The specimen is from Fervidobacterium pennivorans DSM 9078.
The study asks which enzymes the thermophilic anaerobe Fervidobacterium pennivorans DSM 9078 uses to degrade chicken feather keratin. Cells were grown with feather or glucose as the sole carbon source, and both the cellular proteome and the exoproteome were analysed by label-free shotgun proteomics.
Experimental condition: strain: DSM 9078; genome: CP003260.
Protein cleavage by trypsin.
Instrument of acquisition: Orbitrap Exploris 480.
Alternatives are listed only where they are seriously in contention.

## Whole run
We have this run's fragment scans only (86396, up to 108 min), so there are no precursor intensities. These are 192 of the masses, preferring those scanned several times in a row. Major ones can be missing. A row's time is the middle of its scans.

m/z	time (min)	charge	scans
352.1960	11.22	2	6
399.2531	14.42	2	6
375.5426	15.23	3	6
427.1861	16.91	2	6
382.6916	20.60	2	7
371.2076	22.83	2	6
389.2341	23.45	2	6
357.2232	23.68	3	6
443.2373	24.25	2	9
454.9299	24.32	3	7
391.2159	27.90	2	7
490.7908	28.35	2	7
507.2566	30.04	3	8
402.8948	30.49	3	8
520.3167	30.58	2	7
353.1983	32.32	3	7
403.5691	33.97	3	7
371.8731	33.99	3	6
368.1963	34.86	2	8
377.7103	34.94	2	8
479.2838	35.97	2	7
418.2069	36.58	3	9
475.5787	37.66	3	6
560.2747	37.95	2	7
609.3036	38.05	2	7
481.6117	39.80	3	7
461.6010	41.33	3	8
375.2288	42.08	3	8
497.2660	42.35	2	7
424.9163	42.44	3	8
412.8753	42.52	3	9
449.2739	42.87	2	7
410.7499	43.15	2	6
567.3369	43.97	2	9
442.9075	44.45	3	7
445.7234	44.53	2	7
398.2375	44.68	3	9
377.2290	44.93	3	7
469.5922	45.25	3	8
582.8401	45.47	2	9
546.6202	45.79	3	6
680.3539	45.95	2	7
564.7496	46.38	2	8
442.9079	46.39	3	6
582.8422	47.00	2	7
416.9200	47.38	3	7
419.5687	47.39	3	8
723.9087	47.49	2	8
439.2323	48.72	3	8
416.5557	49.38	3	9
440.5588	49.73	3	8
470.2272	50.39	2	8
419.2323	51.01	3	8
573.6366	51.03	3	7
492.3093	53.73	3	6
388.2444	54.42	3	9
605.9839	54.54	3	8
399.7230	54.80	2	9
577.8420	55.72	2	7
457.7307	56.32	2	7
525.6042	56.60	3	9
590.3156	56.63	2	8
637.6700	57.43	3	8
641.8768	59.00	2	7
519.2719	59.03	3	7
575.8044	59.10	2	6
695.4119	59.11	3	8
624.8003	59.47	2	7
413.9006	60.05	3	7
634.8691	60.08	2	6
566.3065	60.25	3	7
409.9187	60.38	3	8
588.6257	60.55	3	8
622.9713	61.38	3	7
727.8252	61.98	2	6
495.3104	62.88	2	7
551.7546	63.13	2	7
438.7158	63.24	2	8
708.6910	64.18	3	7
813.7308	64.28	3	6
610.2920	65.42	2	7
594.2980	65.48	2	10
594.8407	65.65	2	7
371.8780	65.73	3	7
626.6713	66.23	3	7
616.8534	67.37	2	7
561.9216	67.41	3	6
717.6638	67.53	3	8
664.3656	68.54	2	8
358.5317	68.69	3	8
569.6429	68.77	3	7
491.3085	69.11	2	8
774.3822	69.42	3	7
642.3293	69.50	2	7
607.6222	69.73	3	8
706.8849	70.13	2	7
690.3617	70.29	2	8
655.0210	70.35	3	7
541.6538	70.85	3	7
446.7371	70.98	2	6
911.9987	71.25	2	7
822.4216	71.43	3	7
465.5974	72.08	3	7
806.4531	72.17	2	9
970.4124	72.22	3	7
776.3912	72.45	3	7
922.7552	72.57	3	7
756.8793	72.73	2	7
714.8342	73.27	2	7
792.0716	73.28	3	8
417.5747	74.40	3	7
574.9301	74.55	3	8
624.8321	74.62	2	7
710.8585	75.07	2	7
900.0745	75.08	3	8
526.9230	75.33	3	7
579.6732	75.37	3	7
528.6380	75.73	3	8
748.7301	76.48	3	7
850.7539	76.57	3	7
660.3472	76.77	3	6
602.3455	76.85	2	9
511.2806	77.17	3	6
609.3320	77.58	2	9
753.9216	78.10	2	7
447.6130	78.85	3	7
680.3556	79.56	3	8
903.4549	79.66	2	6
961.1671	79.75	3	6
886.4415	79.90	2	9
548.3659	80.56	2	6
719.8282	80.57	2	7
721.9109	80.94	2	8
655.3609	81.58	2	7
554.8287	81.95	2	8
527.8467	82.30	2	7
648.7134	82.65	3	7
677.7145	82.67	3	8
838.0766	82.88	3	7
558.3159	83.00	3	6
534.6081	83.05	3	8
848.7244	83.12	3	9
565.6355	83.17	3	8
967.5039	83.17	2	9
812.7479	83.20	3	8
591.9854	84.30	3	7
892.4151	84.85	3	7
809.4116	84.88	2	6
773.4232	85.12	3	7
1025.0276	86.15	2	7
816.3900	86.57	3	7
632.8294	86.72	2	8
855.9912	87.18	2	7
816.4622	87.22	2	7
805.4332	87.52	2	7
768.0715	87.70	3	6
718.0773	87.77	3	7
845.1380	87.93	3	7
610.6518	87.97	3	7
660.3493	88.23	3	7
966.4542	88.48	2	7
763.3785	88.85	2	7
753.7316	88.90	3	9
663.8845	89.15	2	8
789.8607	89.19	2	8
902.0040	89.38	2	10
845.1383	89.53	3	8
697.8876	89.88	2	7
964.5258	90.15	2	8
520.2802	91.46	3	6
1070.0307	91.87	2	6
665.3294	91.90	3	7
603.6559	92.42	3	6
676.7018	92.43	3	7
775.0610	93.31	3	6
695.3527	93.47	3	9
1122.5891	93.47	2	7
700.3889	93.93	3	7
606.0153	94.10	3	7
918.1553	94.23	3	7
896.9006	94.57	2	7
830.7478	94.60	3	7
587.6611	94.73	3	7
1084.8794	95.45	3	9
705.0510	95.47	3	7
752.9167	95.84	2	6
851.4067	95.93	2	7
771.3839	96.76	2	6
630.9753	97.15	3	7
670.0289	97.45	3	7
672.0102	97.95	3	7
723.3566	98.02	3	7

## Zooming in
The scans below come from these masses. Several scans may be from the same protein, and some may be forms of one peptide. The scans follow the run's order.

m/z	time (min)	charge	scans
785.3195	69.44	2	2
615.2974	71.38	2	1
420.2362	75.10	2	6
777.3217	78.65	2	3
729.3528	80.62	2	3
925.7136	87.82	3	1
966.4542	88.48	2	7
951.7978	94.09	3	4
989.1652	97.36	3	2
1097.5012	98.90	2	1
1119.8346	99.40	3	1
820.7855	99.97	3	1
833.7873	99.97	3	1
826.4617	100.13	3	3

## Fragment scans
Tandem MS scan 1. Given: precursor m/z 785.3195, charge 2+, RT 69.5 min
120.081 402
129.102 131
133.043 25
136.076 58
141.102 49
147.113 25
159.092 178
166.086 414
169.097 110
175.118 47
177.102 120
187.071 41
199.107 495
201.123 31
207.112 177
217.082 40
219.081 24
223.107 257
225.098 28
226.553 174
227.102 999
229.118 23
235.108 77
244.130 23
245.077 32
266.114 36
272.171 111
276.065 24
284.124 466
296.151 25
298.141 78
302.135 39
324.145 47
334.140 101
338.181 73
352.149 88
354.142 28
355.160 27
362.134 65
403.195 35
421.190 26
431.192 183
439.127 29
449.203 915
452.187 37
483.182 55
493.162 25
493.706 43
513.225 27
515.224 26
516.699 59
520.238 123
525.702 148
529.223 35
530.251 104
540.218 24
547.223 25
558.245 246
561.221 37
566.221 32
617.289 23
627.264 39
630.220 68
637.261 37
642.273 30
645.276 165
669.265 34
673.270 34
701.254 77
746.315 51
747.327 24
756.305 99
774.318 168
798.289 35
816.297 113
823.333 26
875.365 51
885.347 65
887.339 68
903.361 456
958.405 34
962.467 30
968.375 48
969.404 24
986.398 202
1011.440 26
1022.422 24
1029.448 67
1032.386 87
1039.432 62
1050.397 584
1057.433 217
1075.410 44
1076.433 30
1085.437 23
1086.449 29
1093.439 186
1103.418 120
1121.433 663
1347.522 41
Top candidate: SFWHSEEM[+15.9949]APEGF
Certainty: 0.99
Also possible: n/a
From: ABC-type dipeptide transport system, periplasmic component (Ferpe_1462, H9UDD8)
Peak labels: 227.102 PE internal; 449.203 y4; 1121.433 b9; 1050.397 b8; 199.107 PE-CO internal; 284.124 PEG internal; 903.361 b7; 166.086 y1; 120.081 Imm-F; 223.107 y2; 558.245 b4; 1057.433 b9-CH4SO; 986.398 b8-CH4SO; 1093.439 a9; 431.192 y4-H2O; 159.092 Imm-W; 207.112 a2; 774.318 b6; 645.276 b5; 525.702 b8++; 520.238 y5; 1103.418 b9-H2O; 169.097 AP internal; 530.251 a4; 334.140 y3-H2O; 756.305 b6-H2O; 352.149 y3; 1032.386 b8-H2O; 298.141 APE internal; 235.108 b2; 885.347 b7-H2O; 516.699 b8-H2O++; 483.182 HSEE internal; 875.365 a7; 141.102 AP-CO internal; 324.145 WH internal; 1347.522 b11; 187.071 EG internal; 217.082 SE internal; 627.264 b5-H2O; 452.187 b7++; 561.221 b9++; 266.114 PEG-H2O internal; 566.221 y10-H2O++; 225.098 HS internal; 354.142 HSE internal; 355.160 APEG internal; 421.190 b3; 296.151 WH-CO internal; 493.162 SEEM[+15.9949] internal; 540.218 WHSE internal; 219.081 M[+15.9949]A internal

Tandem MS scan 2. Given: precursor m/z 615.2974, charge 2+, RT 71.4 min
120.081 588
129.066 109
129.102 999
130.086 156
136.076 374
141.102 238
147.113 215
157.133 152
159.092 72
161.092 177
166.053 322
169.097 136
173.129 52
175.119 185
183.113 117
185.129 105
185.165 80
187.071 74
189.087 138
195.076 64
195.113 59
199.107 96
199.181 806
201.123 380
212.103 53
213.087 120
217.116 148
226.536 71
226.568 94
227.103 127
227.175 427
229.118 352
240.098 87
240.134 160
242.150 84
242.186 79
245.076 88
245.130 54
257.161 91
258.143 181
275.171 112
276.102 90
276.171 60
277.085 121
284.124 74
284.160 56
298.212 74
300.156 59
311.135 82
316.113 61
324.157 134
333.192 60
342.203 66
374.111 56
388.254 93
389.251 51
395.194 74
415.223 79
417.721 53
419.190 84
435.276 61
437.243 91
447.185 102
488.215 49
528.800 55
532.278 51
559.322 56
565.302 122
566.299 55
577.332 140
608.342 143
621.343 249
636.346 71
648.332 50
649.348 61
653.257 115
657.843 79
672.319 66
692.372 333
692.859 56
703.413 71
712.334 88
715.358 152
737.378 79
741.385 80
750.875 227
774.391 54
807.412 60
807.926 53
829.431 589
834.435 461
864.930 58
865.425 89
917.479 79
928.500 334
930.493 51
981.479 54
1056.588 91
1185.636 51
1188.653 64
Top candidate: TSIKFPFDQM[+15.9949]
Certainty: 0.40
Also possible: n/a
From: ABC-type dipeptide transport system, periplasmic component (Ferpe_1462, H9UDD8), if the peptide is right
Peak labels: 120.081 Imm-F; 166.053 y1; 161.092 a2; 577.332 b5; 189.087 b2; 277.085 y2-NH3; 653.257 y5; 276.102 y2-H2O; 284.160 b3-H2O; 559.322 b5-H2O

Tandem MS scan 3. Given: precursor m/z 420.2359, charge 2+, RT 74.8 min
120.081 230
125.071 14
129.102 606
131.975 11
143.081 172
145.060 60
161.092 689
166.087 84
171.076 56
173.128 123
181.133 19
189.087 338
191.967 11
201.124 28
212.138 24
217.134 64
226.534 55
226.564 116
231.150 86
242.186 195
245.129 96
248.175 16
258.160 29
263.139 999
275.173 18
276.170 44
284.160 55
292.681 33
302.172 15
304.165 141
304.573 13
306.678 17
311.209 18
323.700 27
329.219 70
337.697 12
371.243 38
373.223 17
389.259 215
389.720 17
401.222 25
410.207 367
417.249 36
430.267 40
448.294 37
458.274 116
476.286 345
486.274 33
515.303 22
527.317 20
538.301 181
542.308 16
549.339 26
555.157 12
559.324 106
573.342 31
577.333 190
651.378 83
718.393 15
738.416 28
Top candidate: TSIKFPF
Certainty: 0.99
Also possible: n/a
From: ABC-type dipeptide transport system, periplasmic component (Ferpe_1462, H9UDD8)
Peak labels: 263.139 y2; 161.092 a2; 410.207 y3; 476.286 SIKF internal; 189.087 b2; 120.081 Imm-F; 242.186 IK internal; 577.333 b5; 538.301 y4; 173.128 SI-CO internal; 559.324 b5-H2O; 245.129 y2-H2O; 166.087 y1; 651.378 y5; 329.219 SIK internal; 171.076 b2-H2O; 284.160 b3-H2O; 276.170 KF internal; 430.267 b4; 201.124 SI internal; 738.416 y6; 549.339 a5; 311.209 SIK-H2O internal; 373.223 KFP internal; 248.175 KF-CO internal; 302.172 b3; 337.697 b6++

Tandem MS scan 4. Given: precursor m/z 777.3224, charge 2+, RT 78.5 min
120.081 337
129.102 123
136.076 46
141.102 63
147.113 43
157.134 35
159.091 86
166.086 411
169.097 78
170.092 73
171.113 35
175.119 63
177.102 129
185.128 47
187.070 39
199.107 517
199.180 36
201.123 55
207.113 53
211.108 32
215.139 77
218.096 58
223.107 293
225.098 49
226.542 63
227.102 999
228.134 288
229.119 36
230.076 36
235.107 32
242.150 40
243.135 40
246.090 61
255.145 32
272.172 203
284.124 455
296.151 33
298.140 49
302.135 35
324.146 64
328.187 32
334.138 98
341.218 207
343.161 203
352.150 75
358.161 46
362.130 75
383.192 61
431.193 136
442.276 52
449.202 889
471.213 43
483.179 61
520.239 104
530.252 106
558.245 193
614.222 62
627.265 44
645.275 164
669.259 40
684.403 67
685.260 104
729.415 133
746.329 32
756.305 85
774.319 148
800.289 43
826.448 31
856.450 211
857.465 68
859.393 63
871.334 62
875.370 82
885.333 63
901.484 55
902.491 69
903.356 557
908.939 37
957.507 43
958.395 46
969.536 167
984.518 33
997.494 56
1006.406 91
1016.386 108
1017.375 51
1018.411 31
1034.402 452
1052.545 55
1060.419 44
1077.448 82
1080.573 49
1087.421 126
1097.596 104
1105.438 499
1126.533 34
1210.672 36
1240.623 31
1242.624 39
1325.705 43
Relative to scan 1, the neutral mass is about 15.99 Da lighter. Shared peaks include that scan's b5, b6, b7, y1, y2, y3, y4 and y5. Moved by the same mass: that scan's b8 to 1034.402, b9 to 1105.438.
Top candidate: SFWHSEEMAPEGF
Certainty: 0.99
Also possible: n/a
From: ABC-type dipeptide transport system, periplasmic component (Ferpe_1462, H9UDD8)
Peak labels: 227.102 PE internal; 449.202 y4; 903.356 b7; 199.107 PE-CO internal; 1105.438 b9; 284.124 PEG internal; 1034.402 b8; 166.086 y1; 120.081 Imm-F; 223.107 y2; 558.245 b4; 645.275 b5; 774.319 b6; 431.193 y4-H2O; 1087.421 b9-H2O; 1016.386 b8-H2O; 530.252 a4; 520.239 y5; 334.138 y3-H2O; 1006.406 a8; 159.091 Imm-W; 756.305 b6-H2O; 875.370 a7; 1077.448 a9; 169.097 AP internal; 352.150 y3; 324.146 WH internal; 141.102 AP-CO internal; 483.179 HSEE internal; 207.113 a2; 225.098 HS internal; 298.140 APE internal; 627.265 b5-H2O; 471.213 FWH internal; 187.070 EG internal; 296.151 WH-CO internal; 235.107 b2; 746.329 a6

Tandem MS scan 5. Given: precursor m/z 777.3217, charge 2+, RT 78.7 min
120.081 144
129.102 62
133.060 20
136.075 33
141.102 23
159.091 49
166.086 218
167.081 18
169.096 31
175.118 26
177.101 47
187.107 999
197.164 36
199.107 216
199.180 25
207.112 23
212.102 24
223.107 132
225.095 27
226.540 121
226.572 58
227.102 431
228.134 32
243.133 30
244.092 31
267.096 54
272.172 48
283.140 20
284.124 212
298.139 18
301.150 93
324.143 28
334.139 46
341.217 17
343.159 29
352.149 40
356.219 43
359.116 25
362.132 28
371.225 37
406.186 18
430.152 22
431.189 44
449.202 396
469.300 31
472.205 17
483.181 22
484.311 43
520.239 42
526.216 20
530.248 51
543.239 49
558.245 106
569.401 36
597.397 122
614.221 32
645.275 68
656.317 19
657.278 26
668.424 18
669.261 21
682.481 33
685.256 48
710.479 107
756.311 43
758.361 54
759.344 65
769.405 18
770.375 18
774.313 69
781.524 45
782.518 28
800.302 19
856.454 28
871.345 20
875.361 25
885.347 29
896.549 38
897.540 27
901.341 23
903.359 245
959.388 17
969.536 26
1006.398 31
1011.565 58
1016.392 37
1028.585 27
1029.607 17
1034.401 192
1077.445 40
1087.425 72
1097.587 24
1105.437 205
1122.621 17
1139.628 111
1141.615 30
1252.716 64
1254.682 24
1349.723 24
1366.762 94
The same precursor as scan 4 and at about the same time. The peaks in common include scan 4's b7, b8, b9, y1, y2, y3, y4 and y5.
Top candidate: SFWHSEEMAPEGF
Certainty: 0.99
Also possible: n/a
From: ABC-type dipeptide transport system, periplasmic component (Ferpe_1462, H9UDD8)
Peak labels: 449.202 y4; 903.359 b7; 166.086 y1; 284.124 PEG internal; 1105.437 b9; 1034.401 b8; 120.081 Imm-F; 223.107 y2; 558.245 b4; 1087.425 b9-H2O; 774.313 b6; 645.275 b5; 530.248 a4; 159.091 Imm-W; 334.139 y3-H2O; 431.189 y4-H2O; 756.311 b6-H2O; 520.239 y5; 352.149 y3; 1077.445 a9; 1016.392 b8-H2O; 885.347 b7-H2O; 875.361 a7; 207.112 a2; 483.181 HSEE internal; 298.139 APE internal

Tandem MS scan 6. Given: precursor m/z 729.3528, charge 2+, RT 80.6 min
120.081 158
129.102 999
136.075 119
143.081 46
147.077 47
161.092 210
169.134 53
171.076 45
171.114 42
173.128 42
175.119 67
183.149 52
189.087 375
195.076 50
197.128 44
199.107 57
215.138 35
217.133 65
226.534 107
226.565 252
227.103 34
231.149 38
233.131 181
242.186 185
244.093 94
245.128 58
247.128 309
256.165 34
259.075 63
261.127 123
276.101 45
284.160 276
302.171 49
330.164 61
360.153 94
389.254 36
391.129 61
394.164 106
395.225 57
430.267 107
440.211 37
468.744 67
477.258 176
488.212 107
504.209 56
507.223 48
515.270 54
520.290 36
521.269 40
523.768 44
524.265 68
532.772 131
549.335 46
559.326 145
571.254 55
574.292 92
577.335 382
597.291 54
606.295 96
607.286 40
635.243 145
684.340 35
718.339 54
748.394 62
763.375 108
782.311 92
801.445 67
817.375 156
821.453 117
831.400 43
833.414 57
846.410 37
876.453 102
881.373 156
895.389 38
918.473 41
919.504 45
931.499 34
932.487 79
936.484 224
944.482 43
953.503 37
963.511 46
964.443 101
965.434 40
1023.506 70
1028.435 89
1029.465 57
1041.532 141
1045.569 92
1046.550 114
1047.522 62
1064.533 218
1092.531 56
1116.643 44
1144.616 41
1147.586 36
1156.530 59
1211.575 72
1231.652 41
Relative to scan 3, this peptide measures about 618.23 Da heavier. Recurring here: scan 3's b2, b3, b4 and b5. Shifted by that mass: that scan's y2 to 881.373 (y7 here), y3 to 1028.435 (y8 here), y4 to 1156.530 (y9 here).
Top candidate: TSIKFPFDQM[+15.9949]LD
Certainty: 0.99
Also possible: n/a
From: ABC-type dipeptide transport system, periplasmic component (Ferpe_1462, H9UDD8)
Peak labels: 577.335 b5; 189.087 b2; 247.128 y2; 284.160 b3-H2O; 936.484 b8; 1064.533 b9; 161.092 a2; 120.081 Imm-F; 881.373 y7; 817.375 y7-CH4SO; 559.326 b5-H2O; 532.772 b9++; 821.453 b7; 488.212 PFDQ internal; 430.267 b4; 394.164 y3; 964.443 y8-CH4SO; 606.295 b10++; 360.153 PFD internal; 1028.435 y8; 1211.575 b10; 524.265 b9-NH3++; 468.744 b8++; 1047.522 b9-NH3; 391.129 DQM[+15.9949] internal; 330.164 y3-CH4SO; 1156.530 y9; 504.209 y4-H2O; 1092.531 y9-CH4SO; 597.291 b10-H2O++; 302.171 b3; 507.223 FPFD internal; 549.335 a5; 171.076 b2-H2O; 523.768 b9-H2O++; 918.473 b8-H2O; 520.290 KFPF internal; 389.254 IKF internal

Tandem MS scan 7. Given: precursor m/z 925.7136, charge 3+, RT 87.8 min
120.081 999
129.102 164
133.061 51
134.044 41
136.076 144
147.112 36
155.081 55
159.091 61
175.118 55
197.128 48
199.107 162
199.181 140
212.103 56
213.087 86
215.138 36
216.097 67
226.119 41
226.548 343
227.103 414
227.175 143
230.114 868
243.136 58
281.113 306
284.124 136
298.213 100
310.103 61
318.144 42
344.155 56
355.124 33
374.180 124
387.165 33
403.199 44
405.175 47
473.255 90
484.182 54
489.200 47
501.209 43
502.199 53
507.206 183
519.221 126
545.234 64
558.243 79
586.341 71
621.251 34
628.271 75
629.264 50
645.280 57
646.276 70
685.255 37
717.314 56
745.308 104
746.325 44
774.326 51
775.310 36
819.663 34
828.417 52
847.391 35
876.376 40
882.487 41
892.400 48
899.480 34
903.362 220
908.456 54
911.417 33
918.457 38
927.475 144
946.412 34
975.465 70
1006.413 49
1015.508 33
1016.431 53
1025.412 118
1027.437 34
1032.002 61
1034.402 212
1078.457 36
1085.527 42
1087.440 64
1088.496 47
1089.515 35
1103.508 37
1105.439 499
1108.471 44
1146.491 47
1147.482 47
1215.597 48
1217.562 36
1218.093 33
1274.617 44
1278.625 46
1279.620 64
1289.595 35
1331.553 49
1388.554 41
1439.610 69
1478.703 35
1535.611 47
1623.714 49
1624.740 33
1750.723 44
Against scan 4, this peptide measures about 1221.49 Da heavier. The peaks in common include scan 4's b4, b5, b6, b7, b8 and b9.
Top candidate: SFWHSEEMAPEGFNTPGYSNPEFD
Certainty: 0.99
Also possible: n/a
From: ABC-type dipeptide transport system, periplasmic component (Ferpe_1462, H9UDD8)
Peak labels: 120.081 Imm-F; 1105.439 b9; 281.113 y2; 903.362 b7; 1034.402 b8; 507.206 y4; 136.076 Imm-Y; 284.124 PEG internal; 519.221 PGYSN internal; 1025.412 y9; 558.243 b4; 1087.440 b9-H2O; 545.234 PEGFN internal; 159.091 Imm-W; 645.280 b5; 774.326 b6; 1006.413 a8; 1331.553 b11; 489.200 y4-H2O; 405.175 PGYS internal; 1535.611 b13; 746.325 a6; 1750.723 b15; 1108.471 y10-H2O; 318.144 PGY internal; 134.044 y1; 1388.554 b12; 621.251 y5

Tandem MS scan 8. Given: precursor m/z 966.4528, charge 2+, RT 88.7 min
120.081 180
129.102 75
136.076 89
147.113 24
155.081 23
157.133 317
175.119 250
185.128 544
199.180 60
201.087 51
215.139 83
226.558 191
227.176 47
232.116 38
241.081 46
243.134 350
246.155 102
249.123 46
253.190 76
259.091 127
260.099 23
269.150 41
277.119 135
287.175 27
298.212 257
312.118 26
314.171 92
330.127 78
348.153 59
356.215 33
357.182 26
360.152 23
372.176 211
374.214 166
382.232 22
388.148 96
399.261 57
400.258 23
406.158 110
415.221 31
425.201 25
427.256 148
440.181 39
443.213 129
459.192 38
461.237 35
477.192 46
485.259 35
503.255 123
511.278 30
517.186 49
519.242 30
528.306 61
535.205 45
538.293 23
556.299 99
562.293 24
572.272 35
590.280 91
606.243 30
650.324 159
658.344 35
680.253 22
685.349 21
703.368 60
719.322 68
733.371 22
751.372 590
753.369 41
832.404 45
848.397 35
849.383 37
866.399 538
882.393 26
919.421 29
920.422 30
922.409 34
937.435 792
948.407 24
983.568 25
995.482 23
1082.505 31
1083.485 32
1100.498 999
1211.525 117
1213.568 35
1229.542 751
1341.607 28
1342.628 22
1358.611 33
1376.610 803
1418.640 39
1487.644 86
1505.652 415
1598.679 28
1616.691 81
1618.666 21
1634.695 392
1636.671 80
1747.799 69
Top candidate: ALIEEFEYADTFEQAR
Certainty: 0.99
Also possible: n/a
From: ABC-type dipeptide transport system, periplasmic component (Ferpe_1462, H9UDD8)
Peak labels: 1100.498 y9; 1376.610 y11; 937.435 y8; 1229.542 y10; 751.372 y6; 185.128 b2; 866.399 y7; 1505.652 y12; 1634.695 y13; 243.134 IE internal; 157.133 a2; 298.212 b3; 175.119 y1; 372.176 IEE internal; 120.081 Imm-F; 374.214 y3; 650.324 y5; 427.256 b4; 277.119 EF internal; 259.091 EE internal; 503.255 y4; 1211.525 y10-H2O; 406.158 EEF internal; 246.155 y2; 556.299 b5; 388.148 EEF-H2O internal; 136.076 Imm-Y; 1487.644 y12-H2O; 215.139 IE-CO internal; 1616.691 y13-H2O; 528.306 a5; 703.368 b6; 199.180 LI-CO internal; 399.261 a4; 227.176 LI internal; 241.081 EE-H2O internal; 249.123 TF internal; 535.205 EEFE internal; 832.404 b7; 440.181 FEY internal; 485.259 LIEE internal; 1358.611 y11-H2O; 356.215 LIE internal; 920.422 y8-H2O iso1; 519.242 IEEF internal; 919.421 y8-H2O; 685.349 b6-H2O

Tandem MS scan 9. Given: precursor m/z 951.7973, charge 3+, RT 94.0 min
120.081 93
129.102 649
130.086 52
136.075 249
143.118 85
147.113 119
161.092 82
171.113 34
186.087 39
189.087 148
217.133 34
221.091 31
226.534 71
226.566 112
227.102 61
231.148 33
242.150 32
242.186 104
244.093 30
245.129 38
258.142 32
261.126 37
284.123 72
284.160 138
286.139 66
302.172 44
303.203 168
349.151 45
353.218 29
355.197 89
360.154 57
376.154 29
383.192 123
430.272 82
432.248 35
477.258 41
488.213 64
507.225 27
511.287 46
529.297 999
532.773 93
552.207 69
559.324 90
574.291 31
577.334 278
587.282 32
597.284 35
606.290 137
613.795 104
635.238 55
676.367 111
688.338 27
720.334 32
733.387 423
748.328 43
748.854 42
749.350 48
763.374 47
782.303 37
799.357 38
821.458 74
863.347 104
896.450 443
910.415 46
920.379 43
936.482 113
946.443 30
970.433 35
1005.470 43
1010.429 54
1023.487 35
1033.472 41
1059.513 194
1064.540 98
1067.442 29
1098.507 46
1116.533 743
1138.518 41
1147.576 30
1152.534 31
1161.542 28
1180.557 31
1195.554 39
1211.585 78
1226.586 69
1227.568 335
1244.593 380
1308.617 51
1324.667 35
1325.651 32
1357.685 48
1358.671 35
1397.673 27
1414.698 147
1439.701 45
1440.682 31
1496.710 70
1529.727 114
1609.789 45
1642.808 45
Against scan 6, this peptide measures about 1395.68 Da heavier. Shared peaks include that scan's b3, b5, b7, b8, b9, b9++, b10 and b10++. Shifted by that mass: scan 6's y2 to 1642.808 (y15 here).
Top candidate: TSIKFPFDQM[+15.9949]LDGIQGYYGFPEGVK
Certainty: 0.99
Also possible: n/a
From: ABC-type dipeptide transport system, periplasmic component (Ferpe_1462, H9UDD8)
Peak labels: 529.297 y5; 1116.533 y10; 129.102 y1-H2O; 896.450 y8; 733.387 y7; 1244.593 y11; 1227.568 y11-NH3; 577.334 b5; 136.075 Imm-Y; 1059.513 y9; 303.203 y3; 189.087 b2; 1414.698 y13; 284.160 b3-H2O; 606.290 b10++; 383.192 PEGV internal; 147.113 y1; 1529.727 y14; 936.482 b8; 676.367 y6; 613.795 y11-H2O++; 242.186 IK internal; 1064.540 b9; 532.773 b9++; 120.081 Imm-F; 559.324 b5-H2O; 143.118 GI-CO internal; 161.092 a2; 1211.585 b10; 821.458 b7; 284.123 PEG internal; 1496.710 b13; 1226.586 y11-H2O; 286.139 LDG internal; 488.213 PFDQ internal; 227.102 PE internal; 360.154 PFD internal; 130.086 y1-NH3; 749.350 b13++ iso1; 1357.685 y12; 511.287 y5-H2O; 1642.808 y15; 349.151 QGY internal; 1609.789 b14; 302.172 b3; 748.328 PFDQM[+15.9949]L internal; 748.854 b13++; 186.087 QG internal; 245.129 FP internal; 261.126 M[+15.9949]L internal; 1324.667 b11; 597.284 b10-H2O++; 432.248 y4; 217.133 FP-CO internal; 171.113 GI internal; 242.150 IQ internal; 221.091 GY internal; 244.093 DQ internal; 1147.576 b10-CH4SO; 376.154 M[+15.9949]LD internal; 507.225 FPFD internal; 1397.673 y13-NH3

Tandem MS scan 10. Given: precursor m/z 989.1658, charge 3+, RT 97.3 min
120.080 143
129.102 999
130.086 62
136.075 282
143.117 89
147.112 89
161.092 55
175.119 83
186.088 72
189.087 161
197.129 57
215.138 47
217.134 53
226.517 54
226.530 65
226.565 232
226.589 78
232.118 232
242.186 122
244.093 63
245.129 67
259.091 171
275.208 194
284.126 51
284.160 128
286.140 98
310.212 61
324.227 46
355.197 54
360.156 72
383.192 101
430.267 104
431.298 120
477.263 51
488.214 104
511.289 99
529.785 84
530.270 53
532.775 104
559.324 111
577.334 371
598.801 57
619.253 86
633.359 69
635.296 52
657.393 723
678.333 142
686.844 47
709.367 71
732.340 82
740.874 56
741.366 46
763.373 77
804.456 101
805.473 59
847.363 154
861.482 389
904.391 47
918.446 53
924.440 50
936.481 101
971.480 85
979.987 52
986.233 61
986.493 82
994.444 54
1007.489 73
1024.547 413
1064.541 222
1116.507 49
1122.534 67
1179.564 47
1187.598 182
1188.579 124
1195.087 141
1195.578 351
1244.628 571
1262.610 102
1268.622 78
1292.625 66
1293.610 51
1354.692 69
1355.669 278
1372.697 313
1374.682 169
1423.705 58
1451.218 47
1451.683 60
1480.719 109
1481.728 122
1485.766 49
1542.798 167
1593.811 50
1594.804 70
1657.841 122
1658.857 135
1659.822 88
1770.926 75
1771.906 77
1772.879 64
Relative to scan 3, this peptide measures about 2126.02 Da heavier. The peaks in common include that scan's b2, b4 and b5.
Top candidate: TSIKFPFDQMLDGIQGYYGFPEGVKK
Certainty: 0.99
Also possible: n/a
From: ABC-type dipeptide transport system, periplasmic component (Ferpe_1462, H9UDD8)
Peak labels: 129.102 y1-H2O; 657.393 y6; 1244.628 y11; 1024.547 y9; 861.482 y8; 577.334 b5; 1195.578 b10; 1372.697 y12; 136.075 Imm-Y; 1355.669 y12-NH3; 1064.541 b9; 275.208 y2; 1187.598 y10; 1542.798 y14; 189.087 b2; 120.080 Imm-F; 678.333 y12-NH3++; 1195.087 y21++; 1658.857 y15 iso1; 284.160 b3-H2O; 242.186 IK internal; 1657.841 y15; 1481.728 b13 iso1; 431.298 y4; 559.324 b5-H2O; 1480.719 b13; 430.267 b4; 532.775 b9++; 488.214 PFDQ internal; 804.456 y7; 383.192 PEGV internal; 936.481 b8; 511.289 PEGVK internal; 286.140 LDG internal; 147.112 y1; 619.253 PFDQM internal; 971.480 b17++; 732.340 b13-NH3++; 1268.622 y22++; 763.373 y14-NH3++; 1770.926 y16; 360.156 PFD internal; 186.088 QG internal; 1594.804 b14 iso1; 1354.692 y12-H2O; 245.129 FP internal; 244.093 DQ internal; 130.086 y1-NH3; 1423.705 b12; 740.874 b13++; 161.092 a2; 217.134 FP-CO internal; 284.126 PEG internal; 1593.811 b14; 1485.766 y13; 686.844 y12++

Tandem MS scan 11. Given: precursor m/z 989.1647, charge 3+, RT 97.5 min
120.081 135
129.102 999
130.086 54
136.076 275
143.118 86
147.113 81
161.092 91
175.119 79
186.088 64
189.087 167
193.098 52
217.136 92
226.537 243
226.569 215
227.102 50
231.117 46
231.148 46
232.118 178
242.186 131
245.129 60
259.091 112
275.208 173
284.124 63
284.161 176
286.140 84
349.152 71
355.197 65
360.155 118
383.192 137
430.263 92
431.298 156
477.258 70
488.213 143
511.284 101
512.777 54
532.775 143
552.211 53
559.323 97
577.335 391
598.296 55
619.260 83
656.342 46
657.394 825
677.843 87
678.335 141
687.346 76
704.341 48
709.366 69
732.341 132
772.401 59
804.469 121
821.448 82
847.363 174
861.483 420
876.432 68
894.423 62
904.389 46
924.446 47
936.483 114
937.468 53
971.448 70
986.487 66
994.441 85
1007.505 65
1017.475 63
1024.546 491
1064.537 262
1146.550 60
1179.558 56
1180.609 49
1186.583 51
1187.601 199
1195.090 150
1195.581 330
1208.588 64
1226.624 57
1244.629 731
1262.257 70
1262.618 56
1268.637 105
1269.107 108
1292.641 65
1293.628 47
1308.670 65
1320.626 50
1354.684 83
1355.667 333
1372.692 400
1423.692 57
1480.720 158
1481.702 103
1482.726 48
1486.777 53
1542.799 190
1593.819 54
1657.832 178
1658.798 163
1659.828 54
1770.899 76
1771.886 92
The same precursor as scan 10 and at about the same time. Recurring here: scan 10's y9, y10, y11, y12, y14, y15, y16 and y21++.
Top candidate: TSIKFPFDQMLDGIQGYYGFPEGVKK
Certainty: 0.99
Also possible: n/a
From: ABC-type dipeptide transport system, periplasmic component (Ferpe_1462, H9UDD8)
Peak labels: 129.102 y1-H2O; 657.394 y6; 1244.629 y11; 1024.546 y9; 861.483 y8; 1372.692 y12; 577.335 b5; 1355.667 y12-NH3; 1195.581 b10; 136.076 Imm-Y; 1064.537 b9; 1187.601 y10; 1542.799 y14; 1657.832 y15; 284.161 b3-H2O; 275.208 y2; 189.087 b2; 1480.720 b13; 431.298 y4; 1195.090 y21++; 532.775 b9++; 488.213 PFDQ internal; 678.335 y12-NH3++; 383.192 PEGV internal; 120.081 Imm-F; 732.341 b13-NH3++; 242.186 IK internal; 804.469 y7; 360.155 PFD internal; 936.483 b8; 511.284 PEGVK internal; 559.323 b5-H2O; 217.136 FP-CO internal; 430.263 b4; 161.092 a2; 677.843 y12-H2O++; 286.140 LDG internal; 1354.684 y12-H2O; 821.448 b7; 147.113 y1; 1770.899 y16; 349.152 QGY internal; 1007.505 y9-NH3; 1308.670 b11; 186.088 QG internal; 284.124 PEG internal; 245.129 FP internal; 1146.550 y20++; 1226.624 y11-H2O; 1423.692 b12; 598.296 b10++; 512.777 y9++; 130.086 y1-NH3; 1593.819 b14; 1186.583 y21-NH3++; 227.102 PE internal

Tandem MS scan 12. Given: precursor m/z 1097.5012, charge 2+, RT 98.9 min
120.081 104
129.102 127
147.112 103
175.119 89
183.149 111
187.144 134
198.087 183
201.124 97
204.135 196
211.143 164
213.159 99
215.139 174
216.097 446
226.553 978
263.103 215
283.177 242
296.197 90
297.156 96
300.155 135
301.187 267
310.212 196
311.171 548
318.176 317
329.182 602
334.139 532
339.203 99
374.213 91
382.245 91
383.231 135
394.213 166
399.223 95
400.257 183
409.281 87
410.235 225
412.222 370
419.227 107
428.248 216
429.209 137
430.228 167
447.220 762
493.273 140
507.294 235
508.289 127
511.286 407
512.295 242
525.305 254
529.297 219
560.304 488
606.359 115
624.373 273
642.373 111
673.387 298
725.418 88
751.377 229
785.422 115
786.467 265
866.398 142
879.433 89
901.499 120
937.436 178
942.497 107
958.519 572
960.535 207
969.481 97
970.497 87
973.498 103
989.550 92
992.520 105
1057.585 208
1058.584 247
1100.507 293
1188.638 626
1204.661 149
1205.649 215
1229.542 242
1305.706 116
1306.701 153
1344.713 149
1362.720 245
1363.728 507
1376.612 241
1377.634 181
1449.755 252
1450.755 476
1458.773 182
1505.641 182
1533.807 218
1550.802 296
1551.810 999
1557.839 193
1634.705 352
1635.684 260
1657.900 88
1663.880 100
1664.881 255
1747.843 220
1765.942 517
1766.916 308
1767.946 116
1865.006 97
Compared with scan 8, this peptide measures about 262.10 Da heavier. Recurring here: scan 8's y6, y7, y8, y9, y10, y11, y12 and y13. Moved by the same mass: scan 8's b2 to 447.220 (b4 here), b3 to 560.304 (b5 here).
Top candidate: FDALIEEFEYADTFEQAR
Certainty: 0.99
Also possible: n/a
From: ABC-type dipeptide transport system, periplasmic component (Ferpe_1462, H9UDD8)
Peak labels: 447.220 b4; 334.139 b3; 560.304 b5; 1634.705 y13; 1100.507 y9; 1229.542 y10; 1376.612 y11; 751.377 y6; 263.103 b2; 1505.641 y12; 937.436 y8; 866.398 y7; 429.209 b4-H2O; 419.227 a4; 120.081 Imm-F; 374.213 y3; 175.119 y1

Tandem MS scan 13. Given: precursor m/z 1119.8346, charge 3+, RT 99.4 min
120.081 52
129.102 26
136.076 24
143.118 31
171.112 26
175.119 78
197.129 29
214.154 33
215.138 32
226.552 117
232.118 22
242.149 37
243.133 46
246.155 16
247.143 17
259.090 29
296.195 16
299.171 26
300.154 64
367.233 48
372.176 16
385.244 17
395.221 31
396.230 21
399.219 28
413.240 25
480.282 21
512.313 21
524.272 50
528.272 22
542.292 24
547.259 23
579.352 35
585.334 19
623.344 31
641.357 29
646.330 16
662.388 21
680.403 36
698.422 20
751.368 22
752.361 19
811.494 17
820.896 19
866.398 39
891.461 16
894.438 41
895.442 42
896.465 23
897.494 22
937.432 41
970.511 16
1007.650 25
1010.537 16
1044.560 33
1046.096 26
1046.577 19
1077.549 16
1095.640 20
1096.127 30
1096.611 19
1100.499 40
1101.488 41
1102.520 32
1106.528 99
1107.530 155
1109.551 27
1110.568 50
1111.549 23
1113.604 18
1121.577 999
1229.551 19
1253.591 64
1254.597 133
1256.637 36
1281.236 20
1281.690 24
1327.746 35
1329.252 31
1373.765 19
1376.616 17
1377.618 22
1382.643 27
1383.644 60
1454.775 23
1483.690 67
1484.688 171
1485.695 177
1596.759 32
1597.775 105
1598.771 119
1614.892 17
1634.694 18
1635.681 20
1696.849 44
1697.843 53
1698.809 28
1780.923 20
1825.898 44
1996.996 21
Compared with scan 12, this peptide measures about 1163.49 Da heavier. Shared peaks include that scan's y1, y6, y7, y8, y9, y10, y11 and y13.
Top candidate: GFNTPGYSNPEFDALIEEFEYADTFEQAR
Certainty: 0.90
Also possible: n/a
From: ABC-type dipeptide transport system, periplasmic component (Ferpe_1462, H9UDD8)
Peak labels: 175.119 y1; 120.081 Imm-F; 937.432 y8; 1100.499 y9; 866.398 y7; 136.076 Imm-Y; 1377.618 y11 iso1; 751.368 y6; 1229.551 y10; 1634.694 y13; 1376.616 y11; 246.155 y2

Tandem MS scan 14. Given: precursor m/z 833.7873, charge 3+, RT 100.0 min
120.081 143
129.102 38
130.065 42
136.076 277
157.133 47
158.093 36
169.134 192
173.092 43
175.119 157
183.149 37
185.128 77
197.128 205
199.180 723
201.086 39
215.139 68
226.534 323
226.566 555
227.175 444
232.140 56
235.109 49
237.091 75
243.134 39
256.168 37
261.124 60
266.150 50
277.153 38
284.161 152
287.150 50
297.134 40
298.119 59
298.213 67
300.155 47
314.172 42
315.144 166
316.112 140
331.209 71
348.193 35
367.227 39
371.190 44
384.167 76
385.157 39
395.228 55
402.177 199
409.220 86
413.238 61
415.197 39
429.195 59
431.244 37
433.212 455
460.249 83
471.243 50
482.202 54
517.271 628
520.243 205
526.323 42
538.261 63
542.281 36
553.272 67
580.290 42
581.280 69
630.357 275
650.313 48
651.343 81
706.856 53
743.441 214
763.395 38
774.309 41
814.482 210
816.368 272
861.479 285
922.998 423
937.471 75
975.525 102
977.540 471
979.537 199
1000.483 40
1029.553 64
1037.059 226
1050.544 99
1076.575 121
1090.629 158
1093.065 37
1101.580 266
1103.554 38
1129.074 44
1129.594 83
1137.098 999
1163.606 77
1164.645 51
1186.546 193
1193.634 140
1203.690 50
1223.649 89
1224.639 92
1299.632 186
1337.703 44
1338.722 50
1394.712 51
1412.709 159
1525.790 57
Top candidate: none found

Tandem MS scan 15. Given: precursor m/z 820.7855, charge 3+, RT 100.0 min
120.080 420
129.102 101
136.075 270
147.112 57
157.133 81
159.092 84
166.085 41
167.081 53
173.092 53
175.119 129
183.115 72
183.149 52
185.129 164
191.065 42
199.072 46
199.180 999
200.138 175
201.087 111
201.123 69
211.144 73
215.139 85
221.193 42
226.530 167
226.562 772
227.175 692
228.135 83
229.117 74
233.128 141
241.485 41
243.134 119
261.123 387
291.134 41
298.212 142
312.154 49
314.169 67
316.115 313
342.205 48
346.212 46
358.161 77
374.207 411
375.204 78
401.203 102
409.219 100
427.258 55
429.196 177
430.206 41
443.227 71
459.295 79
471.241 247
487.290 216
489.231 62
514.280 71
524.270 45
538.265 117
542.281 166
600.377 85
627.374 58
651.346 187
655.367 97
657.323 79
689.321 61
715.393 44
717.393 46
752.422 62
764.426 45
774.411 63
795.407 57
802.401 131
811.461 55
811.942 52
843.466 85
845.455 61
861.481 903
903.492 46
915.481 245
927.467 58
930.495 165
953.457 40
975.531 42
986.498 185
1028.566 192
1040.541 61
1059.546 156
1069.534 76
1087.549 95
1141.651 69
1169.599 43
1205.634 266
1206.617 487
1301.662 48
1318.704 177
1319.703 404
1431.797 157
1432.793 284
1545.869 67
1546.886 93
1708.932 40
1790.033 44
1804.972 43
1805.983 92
Top candidate: ILAEDLPYIILFTN[-17.0265]PLIEAYR
Certainty: 0.55
Also possible: n/a
From: ABC-type dipeptide transport system, periplasmic component (Ferpe_1462, H9UDD8), if the peptide is right
Peak labels: 199.180 a2; 861.481 y7; 227.175 b2; 1206.617 y10; 120.080 Imm-F; 374.207 y6-NH3++; 1319.703 y11; 261.123 y4-NH3++; 316.115 AED internal; 1432.793 y12; 136.075 Imm-Y; 471.241 y8-NH3++; 915.481 b8; 487.290 LPYI internal; 1028.566 b9; 651.346 y5; 429.196 LAED internal; 542.281 b5; 185.129 LA internal; 1059.546 y9; 298.212 b3; 175.119 y1; 243.134 IE internal; 538.265 y4; 201.087 AE internal; 409.219 y3; 655.367 b6; 1805.983 y15; 600.377 PYIIL internal; 215.139 IE-CO internal; 843.466 y7-H2O; 157.133 LA-CO internal; 358.161 EDL internal; 229.117 DL internal; 211.144 LP internal; 201.123 DL-CO internal; 1141.651 b10; 1545.869 y13; 314.169 LAE internal; 752.422 b7; 489.231 DLPY internal; 627.374 a6; 427.258 b4; 173.092 AE-CO internal; 183.149 LP-CO internal; 903.492 y15++; 199.072 TN[-17.0265] internal; 764.426 y6; 524.270 b5-H2O; 1708.932 y14

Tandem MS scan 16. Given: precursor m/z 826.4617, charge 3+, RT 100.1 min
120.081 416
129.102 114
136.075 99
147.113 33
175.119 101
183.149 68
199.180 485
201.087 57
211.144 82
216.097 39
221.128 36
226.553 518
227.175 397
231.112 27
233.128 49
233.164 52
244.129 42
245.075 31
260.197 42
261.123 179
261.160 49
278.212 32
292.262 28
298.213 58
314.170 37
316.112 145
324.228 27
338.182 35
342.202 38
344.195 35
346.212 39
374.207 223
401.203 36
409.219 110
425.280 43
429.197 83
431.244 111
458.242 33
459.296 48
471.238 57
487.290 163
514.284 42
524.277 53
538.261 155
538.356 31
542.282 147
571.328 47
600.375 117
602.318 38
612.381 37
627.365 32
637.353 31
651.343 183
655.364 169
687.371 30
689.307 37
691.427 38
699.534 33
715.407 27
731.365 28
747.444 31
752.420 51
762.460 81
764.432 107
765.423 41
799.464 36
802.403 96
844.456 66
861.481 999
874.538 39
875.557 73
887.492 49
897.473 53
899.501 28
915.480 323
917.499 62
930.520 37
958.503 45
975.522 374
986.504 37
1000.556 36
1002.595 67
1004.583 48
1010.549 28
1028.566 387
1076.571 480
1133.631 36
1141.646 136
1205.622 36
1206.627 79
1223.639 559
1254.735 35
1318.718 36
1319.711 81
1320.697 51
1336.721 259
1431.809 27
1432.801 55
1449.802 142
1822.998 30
Top candidate: ILAEDLPYIILFTNPLIEAYR
Certainty: 0.99
Also possible: n/a
From: ABC-type dipeptide transport system, periplasmic component (Ferpe_1462, H9UDD8)
Peak labels: 861.481 y7; 1223.639 y10; 199.180 a2; 1076.571 y9; 120.081 Imm-F; 227.175 b2; 1028.566 b9; 975.522 y8; 915.480 b8; 1336.721 y11; 374.207 y6-NH3++; 651.343 y5; 261.123 y4-NH3++; 655.364 b6; 487.290 LPYI internal; 538.261 y4; 542.282 b5; 316.112 AED internal; 1449.802 y12; 1141.646 b10; 600.375 PYIIL internal; 431.244 y7++; 409.219 y3; 764.432 y6; 175.119 y1; 136.075 Imm-Y; 429.197 LAED internal; 211.144 LP internal; 1319.711 y11-NH3; 183.149 LP-CO internal; 844.456 y7-NH3; 298.213 b3; 201.087 AE internal; 524.277 b5-H2O; 897.473 b8-H2O; 233.164 LF-CO internal; 752.420 b7; 887.492 a8; 261.160 LF internal; 958.503 y8-NH3; 514.284 a5; 216.097 TN internal; 314.170 LAE internal; 1205.622 y10-H2O; 1318.718 y11-H2O; 1254.735 b11; 338.182 y2; 627.365 a6; 747.444 PYIILF internal; 245.075 ED internal; 637.353 b6-H2O; 687.371 PLIEAY internal; 1822.998 y15; 1010.549 b9-H2O; 1431.809 y12-H2O; 324.228 PLI internal

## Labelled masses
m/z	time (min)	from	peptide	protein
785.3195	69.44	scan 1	SFWHSEEM[+15.9949]APEGF	ABC-type dipeptide transport system, periplasmic component (H9UDD8)
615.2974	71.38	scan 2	TSIKFPFDQM[+15.9949] (only a guess)	ABC-type dipeptide transport system, periplasmic component (H9UDD8), if the peptide is right
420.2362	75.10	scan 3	TSIKFPF	ABC-type dipeptide transport system, periplasmic component (H9UDD8)
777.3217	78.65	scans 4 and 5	SFWHSEEMAPEGF	ABC-type dipeptide transport system, periplasmic component (H9UDD8)
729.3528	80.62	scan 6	TSIKFPFDQM[+15.9949]LD	ABC-type dipeptide transport system, periplasmic component (H9UDD8)
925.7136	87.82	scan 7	SFWHSEEMAPEGFNTPGYSNPEFD	ABC-type dipeptide transport system, periplasmic component (H9UDD8)
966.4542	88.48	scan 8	ALIEEFEYADTFEQAR	ABC-type dipeptide transport system, periplasmic component (H9UDD8)
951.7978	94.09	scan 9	TSIKFPFDQM[+15.9949]LDGIQGYYGFPEGVK	ABC-type dipeptide transport system, periplasmic component (H9UDD8)
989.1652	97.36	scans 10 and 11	TSIKFPFDQMLDGIQGYYGFPEGVKK	ABC-type dipeptide transport system, periplasmic component (H9UDD8)
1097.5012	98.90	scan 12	FDALIEEFEYADTFEQAR	ABC-type dipeptide transport system, periplasmic component (H9UDD8)
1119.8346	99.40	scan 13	GFNTPGYSNPEFDALIEEFEYADTFEQAR	ABC-type dipeptide transport system, periplasmic component (H9UDD8)
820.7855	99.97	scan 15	ILAEDLPYIILFTN[-17.0265]PLIEAYR (uncertain)	ABC-type dipeptide transport system, periplasmic component (H9UDD8), if the peptide is right
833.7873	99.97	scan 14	unknown	-
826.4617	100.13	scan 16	ILAEDLPYIILFTNPLIEAYR	ABC-type dipeptide transport system, periplasmic component (H9UDD8)

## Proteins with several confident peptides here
- Scans 1, 3, 4, 5, 6, 7, 8, 9, 10, 11, 12, 13 and 16: 10 peptides of ABC-type dipeptide transport system, periplasmic component (Ferpe_1462, H9UDD8). These scans cover residues 508-547 and 556-602 of its 604 residues. Scans 2 and 15 may belong here too.